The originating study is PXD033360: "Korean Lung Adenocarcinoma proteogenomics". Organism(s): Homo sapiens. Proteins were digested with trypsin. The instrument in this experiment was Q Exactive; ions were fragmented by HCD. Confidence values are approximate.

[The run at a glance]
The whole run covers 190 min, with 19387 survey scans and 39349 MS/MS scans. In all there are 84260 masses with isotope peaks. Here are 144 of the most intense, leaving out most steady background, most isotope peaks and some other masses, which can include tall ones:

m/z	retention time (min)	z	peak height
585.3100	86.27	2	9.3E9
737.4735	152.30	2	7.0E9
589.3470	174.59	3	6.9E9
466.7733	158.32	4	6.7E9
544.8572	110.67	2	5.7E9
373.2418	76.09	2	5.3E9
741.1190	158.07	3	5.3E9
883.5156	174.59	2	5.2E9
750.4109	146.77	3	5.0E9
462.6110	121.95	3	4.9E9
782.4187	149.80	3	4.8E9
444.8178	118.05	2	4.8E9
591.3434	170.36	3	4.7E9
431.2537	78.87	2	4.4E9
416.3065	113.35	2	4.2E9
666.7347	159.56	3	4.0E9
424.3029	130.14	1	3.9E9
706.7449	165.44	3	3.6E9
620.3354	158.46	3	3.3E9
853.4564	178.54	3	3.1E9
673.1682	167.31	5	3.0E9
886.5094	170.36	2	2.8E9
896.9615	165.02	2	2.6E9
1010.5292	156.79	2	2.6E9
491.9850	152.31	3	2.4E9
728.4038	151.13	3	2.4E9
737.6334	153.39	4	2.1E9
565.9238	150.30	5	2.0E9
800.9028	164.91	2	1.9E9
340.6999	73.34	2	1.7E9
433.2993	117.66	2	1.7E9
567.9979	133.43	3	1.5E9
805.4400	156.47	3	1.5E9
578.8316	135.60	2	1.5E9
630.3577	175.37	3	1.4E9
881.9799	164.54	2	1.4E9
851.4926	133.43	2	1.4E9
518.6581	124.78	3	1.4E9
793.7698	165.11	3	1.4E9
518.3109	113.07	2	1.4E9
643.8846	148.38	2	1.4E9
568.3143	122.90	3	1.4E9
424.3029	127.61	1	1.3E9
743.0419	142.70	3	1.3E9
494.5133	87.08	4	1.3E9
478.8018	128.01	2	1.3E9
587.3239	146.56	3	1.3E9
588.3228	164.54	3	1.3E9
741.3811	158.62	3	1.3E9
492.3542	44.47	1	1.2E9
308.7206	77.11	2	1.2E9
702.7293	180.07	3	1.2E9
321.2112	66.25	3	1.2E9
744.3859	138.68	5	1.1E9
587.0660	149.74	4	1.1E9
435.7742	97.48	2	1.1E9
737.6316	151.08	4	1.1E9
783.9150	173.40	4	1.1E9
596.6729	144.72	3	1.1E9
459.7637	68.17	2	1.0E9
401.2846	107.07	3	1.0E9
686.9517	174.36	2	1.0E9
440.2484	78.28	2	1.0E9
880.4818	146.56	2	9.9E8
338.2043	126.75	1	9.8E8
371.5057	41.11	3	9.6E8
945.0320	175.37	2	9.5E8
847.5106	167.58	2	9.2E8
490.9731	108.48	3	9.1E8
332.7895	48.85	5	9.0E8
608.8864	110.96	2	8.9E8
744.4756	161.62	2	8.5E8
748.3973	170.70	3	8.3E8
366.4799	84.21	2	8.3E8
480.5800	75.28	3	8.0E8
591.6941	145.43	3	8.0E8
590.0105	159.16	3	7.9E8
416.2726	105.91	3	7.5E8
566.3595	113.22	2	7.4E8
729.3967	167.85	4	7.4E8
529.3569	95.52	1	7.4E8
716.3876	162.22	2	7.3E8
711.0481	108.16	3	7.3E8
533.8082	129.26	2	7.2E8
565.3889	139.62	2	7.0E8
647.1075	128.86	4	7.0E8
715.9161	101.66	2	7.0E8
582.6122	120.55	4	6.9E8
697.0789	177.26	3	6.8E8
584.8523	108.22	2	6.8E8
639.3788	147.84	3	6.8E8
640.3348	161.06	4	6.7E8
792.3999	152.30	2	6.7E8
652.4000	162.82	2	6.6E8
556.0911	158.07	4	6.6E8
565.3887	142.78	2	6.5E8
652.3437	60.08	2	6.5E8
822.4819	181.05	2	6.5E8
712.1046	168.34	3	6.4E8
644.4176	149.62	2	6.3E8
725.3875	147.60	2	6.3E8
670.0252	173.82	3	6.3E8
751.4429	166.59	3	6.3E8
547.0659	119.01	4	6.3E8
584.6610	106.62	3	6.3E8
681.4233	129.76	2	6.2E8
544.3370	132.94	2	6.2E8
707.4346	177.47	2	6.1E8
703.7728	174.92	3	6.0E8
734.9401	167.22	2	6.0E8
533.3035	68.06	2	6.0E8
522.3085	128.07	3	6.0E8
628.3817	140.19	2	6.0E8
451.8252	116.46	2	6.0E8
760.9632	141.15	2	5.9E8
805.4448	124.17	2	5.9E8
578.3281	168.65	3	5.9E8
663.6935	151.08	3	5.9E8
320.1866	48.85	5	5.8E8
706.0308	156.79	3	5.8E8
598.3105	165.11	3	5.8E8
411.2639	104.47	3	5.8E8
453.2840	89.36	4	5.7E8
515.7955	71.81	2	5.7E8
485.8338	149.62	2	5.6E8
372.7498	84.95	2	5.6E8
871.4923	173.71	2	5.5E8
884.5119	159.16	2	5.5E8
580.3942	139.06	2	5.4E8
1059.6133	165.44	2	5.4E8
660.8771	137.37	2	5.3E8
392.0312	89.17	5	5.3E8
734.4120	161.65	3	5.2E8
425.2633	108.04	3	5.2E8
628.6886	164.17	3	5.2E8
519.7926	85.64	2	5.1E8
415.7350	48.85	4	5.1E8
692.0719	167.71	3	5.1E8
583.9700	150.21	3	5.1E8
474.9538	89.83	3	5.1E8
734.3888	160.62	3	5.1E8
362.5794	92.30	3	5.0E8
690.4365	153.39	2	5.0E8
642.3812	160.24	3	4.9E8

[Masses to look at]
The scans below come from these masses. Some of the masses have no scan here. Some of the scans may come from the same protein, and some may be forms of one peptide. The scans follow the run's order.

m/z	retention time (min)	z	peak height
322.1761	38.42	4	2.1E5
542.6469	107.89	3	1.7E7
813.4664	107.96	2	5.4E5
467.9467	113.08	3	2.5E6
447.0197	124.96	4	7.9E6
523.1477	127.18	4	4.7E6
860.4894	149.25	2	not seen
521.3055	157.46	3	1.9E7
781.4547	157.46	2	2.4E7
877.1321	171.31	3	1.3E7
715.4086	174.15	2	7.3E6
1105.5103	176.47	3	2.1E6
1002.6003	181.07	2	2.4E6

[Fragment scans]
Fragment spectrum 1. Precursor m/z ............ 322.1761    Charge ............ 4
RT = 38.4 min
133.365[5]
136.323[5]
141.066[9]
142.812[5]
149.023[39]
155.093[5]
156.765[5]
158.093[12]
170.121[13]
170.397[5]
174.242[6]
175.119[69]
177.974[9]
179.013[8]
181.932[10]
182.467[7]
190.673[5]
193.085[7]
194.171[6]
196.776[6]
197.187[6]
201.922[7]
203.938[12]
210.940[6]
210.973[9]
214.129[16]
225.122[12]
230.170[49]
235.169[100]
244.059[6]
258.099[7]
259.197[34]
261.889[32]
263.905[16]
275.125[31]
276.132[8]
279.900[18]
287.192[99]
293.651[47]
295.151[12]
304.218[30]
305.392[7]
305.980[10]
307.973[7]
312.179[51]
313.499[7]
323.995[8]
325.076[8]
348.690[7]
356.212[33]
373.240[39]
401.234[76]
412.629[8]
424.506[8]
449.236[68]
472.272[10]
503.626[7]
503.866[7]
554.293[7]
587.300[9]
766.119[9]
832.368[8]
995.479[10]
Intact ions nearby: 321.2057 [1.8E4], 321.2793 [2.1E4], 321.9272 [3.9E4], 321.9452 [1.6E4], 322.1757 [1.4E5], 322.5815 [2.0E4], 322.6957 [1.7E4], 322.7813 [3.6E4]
Ions assigned:
  175.12 y1 +R
  312.18 y2 +H
  449.24 y3 +H
  225.12 y3²⁺
  293.65 y4²⁺ +H
  287.19 b1 +[TMT6plex]-G
  401.23 b2 +N
  472.27 b3 +A
  158.09 y1-NH3
  295.15 y2-NH3
  259.20 a1
  373.24 a2
  275.13 int HH
  230.17 cleaved tag
First choice: [TMT6plex]-GNAGGLHHHR selected as M+1 90%

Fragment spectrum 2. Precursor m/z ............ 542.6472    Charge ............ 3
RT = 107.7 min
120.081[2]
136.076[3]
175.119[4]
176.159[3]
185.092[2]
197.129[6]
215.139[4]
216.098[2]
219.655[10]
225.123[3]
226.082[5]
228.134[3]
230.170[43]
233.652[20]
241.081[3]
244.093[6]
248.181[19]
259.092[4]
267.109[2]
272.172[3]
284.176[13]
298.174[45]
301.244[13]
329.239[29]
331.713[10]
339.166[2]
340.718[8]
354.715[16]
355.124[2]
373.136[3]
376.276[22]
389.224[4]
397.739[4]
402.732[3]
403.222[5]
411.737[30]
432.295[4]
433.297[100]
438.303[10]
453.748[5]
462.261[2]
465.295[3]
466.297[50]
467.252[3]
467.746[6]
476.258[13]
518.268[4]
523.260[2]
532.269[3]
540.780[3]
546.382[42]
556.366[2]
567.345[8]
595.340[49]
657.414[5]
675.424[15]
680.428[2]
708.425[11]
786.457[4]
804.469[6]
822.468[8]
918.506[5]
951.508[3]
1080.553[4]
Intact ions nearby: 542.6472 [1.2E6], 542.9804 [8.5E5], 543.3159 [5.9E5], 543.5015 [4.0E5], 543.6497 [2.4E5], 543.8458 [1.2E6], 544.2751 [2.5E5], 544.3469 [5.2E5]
Ions assigned:
  376.28 y1 +K[TMT6plex]
  433.30 y2 +G
  546.38 y3 +I
  675.42 y4 +E
  804.47 y5 +E
  918.51 y6 +N
  329.24 b1 +[TMT6plex]-V
  466.30 b2 +H
  233.65 b2²⁺
  595.34 b3 +E
  298.17 b3²⁺
  708.43 b4 +L
  354.72 b4²⁺
  822.47 b5 +N
  411.74 b5²⁺
  951.51 b6 +E
  476.26 b6²⁺
  1080.55 b7 +E
  540.78 b7²⁺
  657.41 y4-H2O
  786.46 y5-H2O
  403.22 b5-NH3²⁺
  467.25 b6-H2O²⁺
  467.75 b6-NH3²⁺
  532.27 b7-NH3²⁺
  301.24 a1
  438.30 a2
  567.35 a3
  680.43 a4
  216.10 int NE-CO
  226.08 int NE-H2O
  228.13 int LN
  241.08 int EE-H2O
  244.09 int NE
  259.09 int EE
  267.11 int HE
  355.12 int NEE-H2O
  373.14 int NEE
  230.17 cleaved tag
First choice: [TMT6plex]-VHELNEEIGK[TMT6plex] 99%

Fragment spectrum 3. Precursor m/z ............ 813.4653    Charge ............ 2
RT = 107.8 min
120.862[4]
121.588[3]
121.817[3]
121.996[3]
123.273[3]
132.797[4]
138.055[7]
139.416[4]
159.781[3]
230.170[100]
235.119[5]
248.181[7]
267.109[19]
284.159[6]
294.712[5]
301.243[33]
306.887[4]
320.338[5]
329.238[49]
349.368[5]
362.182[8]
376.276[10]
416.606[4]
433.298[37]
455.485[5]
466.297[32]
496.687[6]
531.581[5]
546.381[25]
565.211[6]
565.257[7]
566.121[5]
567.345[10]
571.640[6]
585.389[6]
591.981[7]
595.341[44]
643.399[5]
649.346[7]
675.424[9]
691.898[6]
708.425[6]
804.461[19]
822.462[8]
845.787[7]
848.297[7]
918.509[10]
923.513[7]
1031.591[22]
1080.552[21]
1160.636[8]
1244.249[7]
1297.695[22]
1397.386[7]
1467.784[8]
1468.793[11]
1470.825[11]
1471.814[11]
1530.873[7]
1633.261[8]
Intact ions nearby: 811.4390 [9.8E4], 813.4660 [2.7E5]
The same neutral mass as scan 2, in a different charge state and at about the same time. Shared peaks include scan 2's b5, b7, y1, y2, y3, y4, y5 and y6.
Ions assigned:
  376.28 y1 +K[TMT6plex]
  433.30 y2 +G
  546.38 y3 +I
  675.42 y4 +E
  804.46 y5 +E
  918.51 y6 +N
  1031.59 y7 +L
  1160.64 y8 +E
  1297.70 y9 +H
  649.35 y9²⁺
  329.24 b1 +[TMT6plex]-V
  466.30 b2 +H
  595.34 b3 +E
  708.43 b4 +L
  822.46 b5 +N
  1080.55 b7 +EE
  301.24 a1
  567.35 a3
  267.11 int HE
  230.17 cleaved tag
First choice: [TMT6plex]-VHELNEEIGK[TMT6plex] 99%

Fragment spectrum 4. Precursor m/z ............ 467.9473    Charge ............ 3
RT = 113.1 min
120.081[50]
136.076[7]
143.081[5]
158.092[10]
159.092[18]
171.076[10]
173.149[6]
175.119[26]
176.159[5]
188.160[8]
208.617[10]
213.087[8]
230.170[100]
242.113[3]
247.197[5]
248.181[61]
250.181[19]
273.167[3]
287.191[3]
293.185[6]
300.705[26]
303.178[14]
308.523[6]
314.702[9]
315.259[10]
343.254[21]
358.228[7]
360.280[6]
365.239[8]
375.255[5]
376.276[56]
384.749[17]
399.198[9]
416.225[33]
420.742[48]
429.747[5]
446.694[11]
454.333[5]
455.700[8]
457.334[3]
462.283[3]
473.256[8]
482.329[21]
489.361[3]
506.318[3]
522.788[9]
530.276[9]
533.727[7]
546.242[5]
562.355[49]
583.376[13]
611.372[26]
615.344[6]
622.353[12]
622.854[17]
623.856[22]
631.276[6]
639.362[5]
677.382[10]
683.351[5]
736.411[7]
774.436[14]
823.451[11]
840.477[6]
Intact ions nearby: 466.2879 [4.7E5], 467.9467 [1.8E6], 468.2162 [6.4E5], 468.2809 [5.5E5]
Ions assigned:
  376.28 y1 +K[TMT6plex]
  562.36 y2 +W
  677.38 y3 +D
  774.44 y4 +P
  343.25 b1 +[TMT6plex]-L
  250.18 b2²⁺ +R
  314.70 b3²⁺ +E
  840.48 b5 +PD
  420.74 b5²⁺
  273.17 y2-NH3²⁺
  482.33 b2-NH3
  611.37 b3-NH3
  823.45 b5-NH3
  315.26 a1
  159.09 immonium W
  230.17 cleaved tag
First choice: [TMT6plex]-LREPDWK[TMT6plex] 99%

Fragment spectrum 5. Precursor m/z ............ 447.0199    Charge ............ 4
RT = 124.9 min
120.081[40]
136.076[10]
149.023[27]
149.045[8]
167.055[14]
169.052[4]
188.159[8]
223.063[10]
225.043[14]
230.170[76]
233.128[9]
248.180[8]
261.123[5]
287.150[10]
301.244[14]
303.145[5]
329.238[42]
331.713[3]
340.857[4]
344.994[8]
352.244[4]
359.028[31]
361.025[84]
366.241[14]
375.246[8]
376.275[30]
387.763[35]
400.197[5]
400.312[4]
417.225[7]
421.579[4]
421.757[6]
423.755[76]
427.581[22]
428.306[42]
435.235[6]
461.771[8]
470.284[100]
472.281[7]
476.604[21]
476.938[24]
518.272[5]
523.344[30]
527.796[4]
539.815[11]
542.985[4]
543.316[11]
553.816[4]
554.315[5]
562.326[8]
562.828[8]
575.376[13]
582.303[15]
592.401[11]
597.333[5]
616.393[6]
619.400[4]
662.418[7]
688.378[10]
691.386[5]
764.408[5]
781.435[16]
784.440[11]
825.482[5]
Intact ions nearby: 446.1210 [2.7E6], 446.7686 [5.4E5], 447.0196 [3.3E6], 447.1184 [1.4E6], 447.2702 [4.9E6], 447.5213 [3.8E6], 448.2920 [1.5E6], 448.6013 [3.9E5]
Ions assigned:
  376.28 y1 +K[TMT6plex]
  523.34 y2 +F
  421.76 y4²⁺ +YR
  470.28 y5²⁺ +P
  527.80 y6²⁺ +D
  329.24 b1 +[TMT6plex]-V
  428.31 b2 +V
  575.38 b3 +F
  366.24 b4²⁺ +R
  423.76 b5²⁺ +D
  472.28 b6²⁺ +P
  553.82 b7²⁺ +Y
  421.58 b8³⁺ +R
  662.42 y3-NH3
  331.71 y3-NH3²⁺
  825.48 y4-NH3
  461.77 y5-NH3²⁺
  597.33 y7-NH3²⁺
  301.24 a1
  400.31 a2
  233.13 int PY-CO
  261.12 int PY
  417.23 int PYR
  518.27 int VFRD
  120.08 immonium F
  136.08 immonium Y
  230.17 cleaved tag
  554.32 b7²⁺ 13C
First choice: [TMT6plex]-VVFRDPYRFK[TMT6plex] 99%

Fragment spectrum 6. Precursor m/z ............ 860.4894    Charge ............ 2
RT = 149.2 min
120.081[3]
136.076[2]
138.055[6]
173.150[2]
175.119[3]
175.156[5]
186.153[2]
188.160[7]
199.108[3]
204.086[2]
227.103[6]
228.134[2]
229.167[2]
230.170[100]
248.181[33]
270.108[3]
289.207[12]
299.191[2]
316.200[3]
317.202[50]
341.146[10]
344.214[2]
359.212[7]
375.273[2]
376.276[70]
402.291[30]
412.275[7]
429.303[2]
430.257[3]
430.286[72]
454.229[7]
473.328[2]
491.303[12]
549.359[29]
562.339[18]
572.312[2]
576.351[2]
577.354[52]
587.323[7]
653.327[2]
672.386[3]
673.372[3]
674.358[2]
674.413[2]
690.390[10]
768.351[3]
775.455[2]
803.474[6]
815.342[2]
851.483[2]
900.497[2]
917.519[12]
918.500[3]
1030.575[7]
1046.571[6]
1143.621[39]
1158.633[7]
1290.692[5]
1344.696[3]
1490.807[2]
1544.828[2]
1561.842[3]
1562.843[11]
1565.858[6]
Ions assigned:
  376.28 y1 +K[TMT6plex]
  491.30 y2 +D
  562.34 y3 +A
  690.39 y4 +Q
  803.47 y5 +L
  917.52 y6 +N
  1046.57 y7 +E
  1143.62 y8 +P
  572.31 y8²⁺
  1290.69 y9 +F
  317.20 b1 +[TMT6plex]-S
  430.29 b2 +L
  577.35 b3 +F
  674.41 b4 +P
  1030.58 b7 +ENL
  1158.63 b8 +Q
  1344.70 b10 +AD
  672.39 y4-H2O
  673.37 y4-NH3
  900.50 y6-NH3
  412.28 b2-H2O
  289.21 a1
  402.29 a2
  549.36 a3
  851.48 precursor-H2O²⁺
  199.11 int PE-CO
  227.10 int PE
  228.13 int NL
  341.15 int PEN
  454.23 int PENL
  653.33 int PENLQA
  120.08 immonium F
  230.17 cleaved tag
First choice: [TMT6plex]-SLFPENLQADK[TMT6plex] 99%

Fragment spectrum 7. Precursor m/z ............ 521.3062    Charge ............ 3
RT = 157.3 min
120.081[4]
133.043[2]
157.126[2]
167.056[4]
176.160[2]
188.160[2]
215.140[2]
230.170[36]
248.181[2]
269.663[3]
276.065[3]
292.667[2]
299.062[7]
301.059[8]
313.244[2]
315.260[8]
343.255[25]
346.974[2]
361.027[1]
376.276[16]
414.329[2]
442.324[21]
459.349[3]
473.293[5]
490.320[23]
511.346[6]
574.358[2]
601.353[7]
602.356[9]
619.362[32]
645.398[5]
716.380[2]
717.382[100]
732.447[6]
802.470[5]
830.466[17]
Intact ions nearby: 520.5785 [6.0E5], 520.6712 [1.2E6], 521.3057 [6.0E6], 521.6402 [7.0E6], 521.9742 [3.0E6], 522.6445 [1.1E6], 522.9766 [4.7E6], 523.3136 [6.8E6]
Ions assigned:
  376.28 y1 +K[TMT6plex]
  490.32 y2 +N
  619.36 y3 +E
  732.45 y4 +I
  343.26 b1 +[TMT6plex]-I
  442.32 b2 +V
  602.36 b3 +C[Carbamidomethyl]
  717.38 b4 +D
  830.47 b5 +L
  473.29 y2-NH3
  601.35 y3-H2O
  315.26 a1
  414.33 a2
  574.36 a3
  802.47 a5
  276.07 int C[Carbamidomethyl]D
  133.04 immonium C(cam)
  230.17 cleaved tag
First choice: [TMT6plex]-IVC[Carbamidomethyl]DLIENK[TMT6plex] 99%

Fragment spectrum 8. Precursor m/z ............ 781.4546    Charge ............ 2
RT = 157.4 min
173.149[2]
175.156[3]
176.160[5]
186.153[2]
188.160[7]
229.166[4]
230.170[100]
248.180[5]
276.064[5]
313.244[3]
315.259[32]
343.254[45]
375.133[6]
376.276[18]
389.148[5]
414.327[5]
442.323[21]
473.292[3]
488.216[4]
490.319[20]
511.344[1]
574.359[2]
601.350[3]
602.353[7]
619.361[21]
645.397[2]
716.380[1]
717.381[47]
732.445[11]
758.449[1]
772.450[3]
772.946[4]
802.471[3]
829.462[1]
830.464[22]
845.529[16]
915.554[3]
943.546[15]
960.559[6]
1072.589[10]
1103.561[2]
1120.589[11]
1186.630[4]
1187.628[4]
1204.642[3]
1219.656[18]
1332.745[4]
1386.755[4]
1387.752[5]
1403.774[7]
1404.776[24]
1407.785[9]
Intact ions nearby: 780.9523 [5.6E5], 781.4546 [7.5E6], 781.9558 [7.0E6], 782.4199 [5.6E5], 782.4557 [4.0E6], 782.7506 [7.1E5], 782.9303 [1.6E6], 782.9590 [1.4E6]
The same neutral mass as scan 7, in a different charge state and at about the same time. The peaks in common include scan 7's b2, b3, b4, b5, y1, y2, y3 and y4.
Ions assigned:
  376.28 y1 +K[TMT6plex]
  490.32 y2 +N
  619.36 y3 +E
  732.45 y4 +I
  845.53 y5 +L
  960.56 y6 +D
  1120.59 y7 +C[Carbamidomethyl]
  1219.66 y8 +V
  343.25 b1 +[TMT6plex]-I
  442.32 b2 +V
  602.35 b3 +C[Carbamidomethyl]
  717.38 b4 +D
  830.46 b5 +L
  943.55 b6 +I
  1072.59 b7 +E
  1186.63 b8 +N
  473.29 y2-NH3
  601.35 y3-H2O
  1103.56 y7-NH3
  315.26 a1
  414.33 a2
  574.36 a3
  802.47 a5
  915.55 a6
  772.45 precursor-H2O²⁺
  772.95 precursor-NH3²⁺
  276.06 int C[Carbamidomethyl]D
  375.13 int VC[Carbamidomethyl]D
  389.15 int C[Carbamidomethyl]DL
  488.22 int VC[Carbamidomethyl]DL
  230.17 cleaved tag
  1187.63 b8 13C
First choice: [TMT6plex]-IVC[Carbamidomethyl]DLIENK[TMT6plex] 99%

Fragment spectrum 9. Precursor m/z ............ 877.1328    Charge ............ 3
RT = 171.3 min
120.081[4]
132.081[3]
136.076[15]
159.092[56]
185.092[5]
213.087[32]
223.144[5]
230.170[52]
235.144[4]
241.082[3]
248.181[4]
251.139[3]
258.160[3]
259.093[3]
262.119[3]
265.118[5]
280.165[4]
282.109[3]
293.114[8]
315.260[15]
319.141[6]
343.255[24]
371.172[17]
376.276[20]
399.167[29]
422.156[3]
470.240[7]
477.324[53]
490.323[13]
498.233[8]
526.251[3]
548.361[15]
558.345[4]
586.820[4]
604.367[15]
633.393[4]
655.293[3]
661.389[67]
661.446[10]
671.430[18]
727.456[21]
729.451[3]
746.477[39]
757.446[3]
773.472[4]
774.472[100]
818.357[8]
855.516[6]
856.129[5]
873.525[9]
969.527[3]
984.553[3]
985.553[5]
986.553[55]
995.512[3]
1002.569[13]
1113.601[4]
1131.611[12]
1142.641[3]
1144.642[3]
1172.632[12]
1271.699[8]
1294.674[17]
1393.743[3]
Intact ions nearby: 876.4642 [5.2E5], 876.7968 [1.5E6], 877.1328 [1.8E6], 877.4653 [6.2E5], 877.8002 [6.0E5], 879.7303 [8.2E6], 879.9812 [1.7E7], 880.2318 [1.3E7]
Ions assigned:
  376.28 y1 +K[TMT6plex]
  477.32 y2 +T
  548.36 y3 +A
  661.45 y4 +L
  343.26 b1 +[TMT6plex]-I
  490.32 b2 +F
  604.37 b3 +N
  661.39 b4 +G
  774.47 b5 +I
  986.55 b7 +PD
  1172.63 b8 +W
  1271.70 b9 +V
  873.53 y6-CH4SO
  1002.57 y7-CH4SO
  1131.61 y8-CH4SO
  1294.67 y9-CH4SO
  1393.74 y10-CH4SO
  757.45 b5-NH3
  969.53 b7-NH3
  315.26 a1
  633.39 a4
  746.48 a5
  1144.64 a8
  185.09 int PD-CO
  213.09 int PD
  241.08 int EE-H2O
  259.09 int EE
  262.12 int FN
  265.12 int YE-CO
  293.11 int YE
  319.14 int FNG
  399.17 int PDW
  422.16 int YEE
  498.23 int PDWV
  120.08 immonium F
  136.08 immonium Y
  159.09 immonium W
  230.17 cleaved tag
First choice: [TMT6plex]-IFNGIPDWVYEEEM[Oxidation]LATK[TMT6plex] 90%

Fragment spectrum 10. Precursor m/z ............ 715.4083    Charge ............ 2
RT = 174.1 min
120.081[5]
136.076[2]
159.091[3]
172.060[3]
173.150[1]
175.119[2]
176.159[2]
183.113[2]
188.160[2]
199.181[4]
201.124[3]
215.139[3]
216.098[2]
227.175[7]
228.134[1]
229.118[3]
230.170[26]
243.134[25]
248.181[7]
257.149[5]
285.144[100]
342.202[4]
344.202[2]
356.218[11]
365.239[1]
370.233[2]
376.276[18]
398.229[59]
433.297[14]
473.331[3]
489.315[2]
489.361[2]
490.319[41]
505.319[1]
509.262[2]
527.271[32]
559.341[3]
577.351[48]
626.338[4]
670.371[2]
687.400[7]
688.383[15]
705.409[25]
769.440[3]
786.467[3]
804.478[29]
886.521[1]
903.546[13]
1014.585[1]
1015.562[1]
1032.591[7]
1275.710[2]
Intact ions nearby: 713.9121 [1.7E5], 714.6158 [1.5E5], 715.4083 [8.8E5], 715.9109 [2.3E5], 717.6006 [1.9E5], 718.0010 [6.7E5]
Ions assigned: no assignments
First choice: unassigned

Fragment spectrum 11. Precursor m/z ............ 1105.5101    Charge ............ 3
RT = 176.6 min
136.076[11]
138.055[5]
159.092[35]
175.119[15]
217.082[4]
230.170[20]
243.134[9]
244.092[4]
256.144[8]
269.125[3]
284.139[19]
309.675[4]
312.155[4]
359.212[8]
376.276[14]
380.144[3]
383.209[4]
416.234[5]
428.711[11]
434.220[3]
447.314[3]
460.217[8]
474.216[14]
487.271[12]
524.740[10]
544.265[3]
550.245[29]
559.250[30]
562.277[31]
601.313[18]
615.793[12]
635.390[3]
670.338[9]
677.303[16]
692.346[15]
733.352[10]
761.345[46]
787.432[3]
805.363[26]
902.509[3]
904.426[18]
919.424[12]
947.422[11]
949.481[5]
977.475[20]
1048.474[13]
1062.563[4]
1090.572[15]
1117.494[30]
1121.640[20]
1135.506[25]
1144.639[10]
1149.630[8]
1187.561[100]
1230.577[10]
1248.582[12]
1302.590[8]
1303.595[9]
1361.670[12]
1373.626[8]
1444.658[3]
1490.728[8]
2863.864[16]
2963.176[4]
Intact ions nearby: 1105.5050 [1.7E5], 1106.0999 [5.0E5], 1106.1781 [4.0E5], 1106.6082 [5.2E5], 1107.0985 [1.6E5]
Ions assigned:
  175.12 y1 +R
  434.22 y3 +MQ
  562.28 y4 +Q
  677.30 y5 +D
  805.36 y6 +Q
  904.43 y7 +V
  1187.56 y9 +PW
  1302.59 y10 +D
  1373.63 y11 +A
  1444.66 y12 +A
  416.23 b2 +[TMT6plex]-DA
  487.27 b3 +A
  601.31 b4 +N
  761.35 b5 +C[Carbamidomethyl]
  947.42 b6 +W
  1048.47 b7 +T
  1135.51 b8 +S
  1248.58 b9 +L
  1361.67 b10 +L
  544.27 y4-H2O
  1117.49 b8-H2O
  1230.58 b9-H2O
  733.35 a5
  919.42 a6
  217.08 int ES
  243.13 int LE
  244.09 int QD
  256.14 int PW-CO
  284.14 int PW
  380.14 int SEY
  383.21 int PWV
  136.08 immonium Y
  159.09 immonium W
  230.17 cleaved tag
  1303.60 y10 13C
First choice: [TMT6plex]-DAANC[Carbamidomethyl]WTSLLESEYAADPWVQDQMQR selected as M+1 99%

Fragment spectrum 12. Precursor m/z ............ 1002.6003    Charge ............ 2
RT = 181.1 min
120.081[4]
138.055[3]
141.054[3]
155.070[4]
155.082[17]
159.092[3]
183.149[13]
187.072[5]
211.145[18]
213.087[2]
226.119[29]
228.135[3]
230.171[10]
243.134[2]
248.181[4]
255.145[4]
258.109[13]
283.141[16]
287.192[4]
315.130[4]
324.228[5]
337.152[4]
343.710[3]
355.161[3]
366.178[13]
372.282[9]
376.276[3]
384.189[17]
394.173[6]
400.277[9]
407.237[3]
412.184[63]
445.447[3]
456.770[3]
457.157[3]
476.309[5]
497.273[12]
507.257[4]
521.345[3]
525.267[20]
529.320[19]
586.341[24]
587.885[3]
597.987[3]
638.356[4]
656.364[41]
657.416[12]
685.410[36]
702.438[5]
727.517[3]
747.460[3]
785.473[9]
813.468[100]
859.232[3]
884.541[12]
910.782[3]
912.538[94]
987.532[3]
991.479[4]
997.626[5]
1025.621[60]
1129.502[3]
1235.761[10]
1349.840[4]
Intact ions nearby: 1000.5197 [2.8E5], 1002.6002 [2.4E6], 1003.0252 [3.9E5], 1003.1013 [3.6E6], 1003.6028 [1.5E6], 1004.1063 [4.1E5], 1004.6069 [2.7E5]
Ions assigned:
  656.36 y7
  287.19 b1 +[TMT6plex]-G
  400.28 b2 +I
  529.32 b3 +E
  586.34 b4 +G
  685.41 b5 +V
  813.47 b6 +Q
  912.54 b7 +V
  1025.62 b8 +I
  1235.76 b10 +PL
  638.36 y7-H2O
  372.28 a2
  657.42 a5
  785.47 a6
  884.54 a7
  997.63 a8
  155.08 int PG
  183.15 int IP-CO
  187.07 int EG
  211.15 int IP
  226.12 int PGA
  228.14 int VQ
  243.13 int IE
  258.11 int AGE
  283.14 int PGAG
  315.13 int GAGE
  324.23 int IPL
  412.18 int PGAGE
  525.27 int PGAGEI
  230.17 cleaved tag
First choice: [TMT6plex]-GIEGVQVIPLIPGAGEII 99%

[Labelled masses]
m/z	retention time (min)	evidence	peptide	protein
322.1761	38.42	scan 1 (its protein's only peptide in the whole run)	[TMT6plex]-GNAGGLHHHR selected as M+1	RPL27A (rests on one peptide)
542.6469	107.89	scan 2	[TMT6plex]-VHELNEEIGK[TMT6plex]	LUC7L2 (or a close relative)
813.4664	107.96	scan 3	[TMT6plex]-VHELNEEIGK[TMT6plex]	LUC7L2 (or a close relative)
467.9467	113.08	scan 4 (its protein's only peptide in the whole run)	[TMT6plex]-LREPDWK[TMT6plex]	SMTN (or a close relative) (rests on one peptide)
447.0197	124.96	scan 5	[TMT6plex]-VVFRDPYRFK[TMT6plex]	RPL8
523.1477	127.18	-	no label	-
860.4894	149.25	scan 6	[TMT6plex]-SLFPENLQADK[TMT6plex]	MYO1E
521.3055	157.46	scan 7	[TMT6plex]-IVC[Carbamidomethyl]DLIENK[TMT6plex]	MYO1E
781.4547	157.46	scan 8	[TMT6plex]-IVC[Carbamidomethyl]DLIENK[TMT6plex]	MYO1E
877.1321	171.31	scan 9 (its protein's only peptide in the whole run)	[TMT6plex]-IFNGIPDWVYEEEM[Oxidation]LATK[TMT6plex]	FAP (rests on one peptide)
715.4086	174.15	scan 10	no label	-
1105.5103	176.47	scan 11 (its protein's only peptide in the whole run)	[TMT6plex]-DAANC[Carbamidomethyl]WTSLLESEYAADPWVQDQMQR selected as M+1	NUDCD2 (rests on one peptide)
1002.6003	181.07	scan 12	[TMT6plex]-GIEGVQVIPLIPGAGEII	ABCD3

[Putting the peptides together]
- Scans 6, 7 and 8: 2 peptides of Unconventional myosin-Ie (MYO1E, Q12965). These scans cover residues 445-453 and 544-554 of its 1108 residues.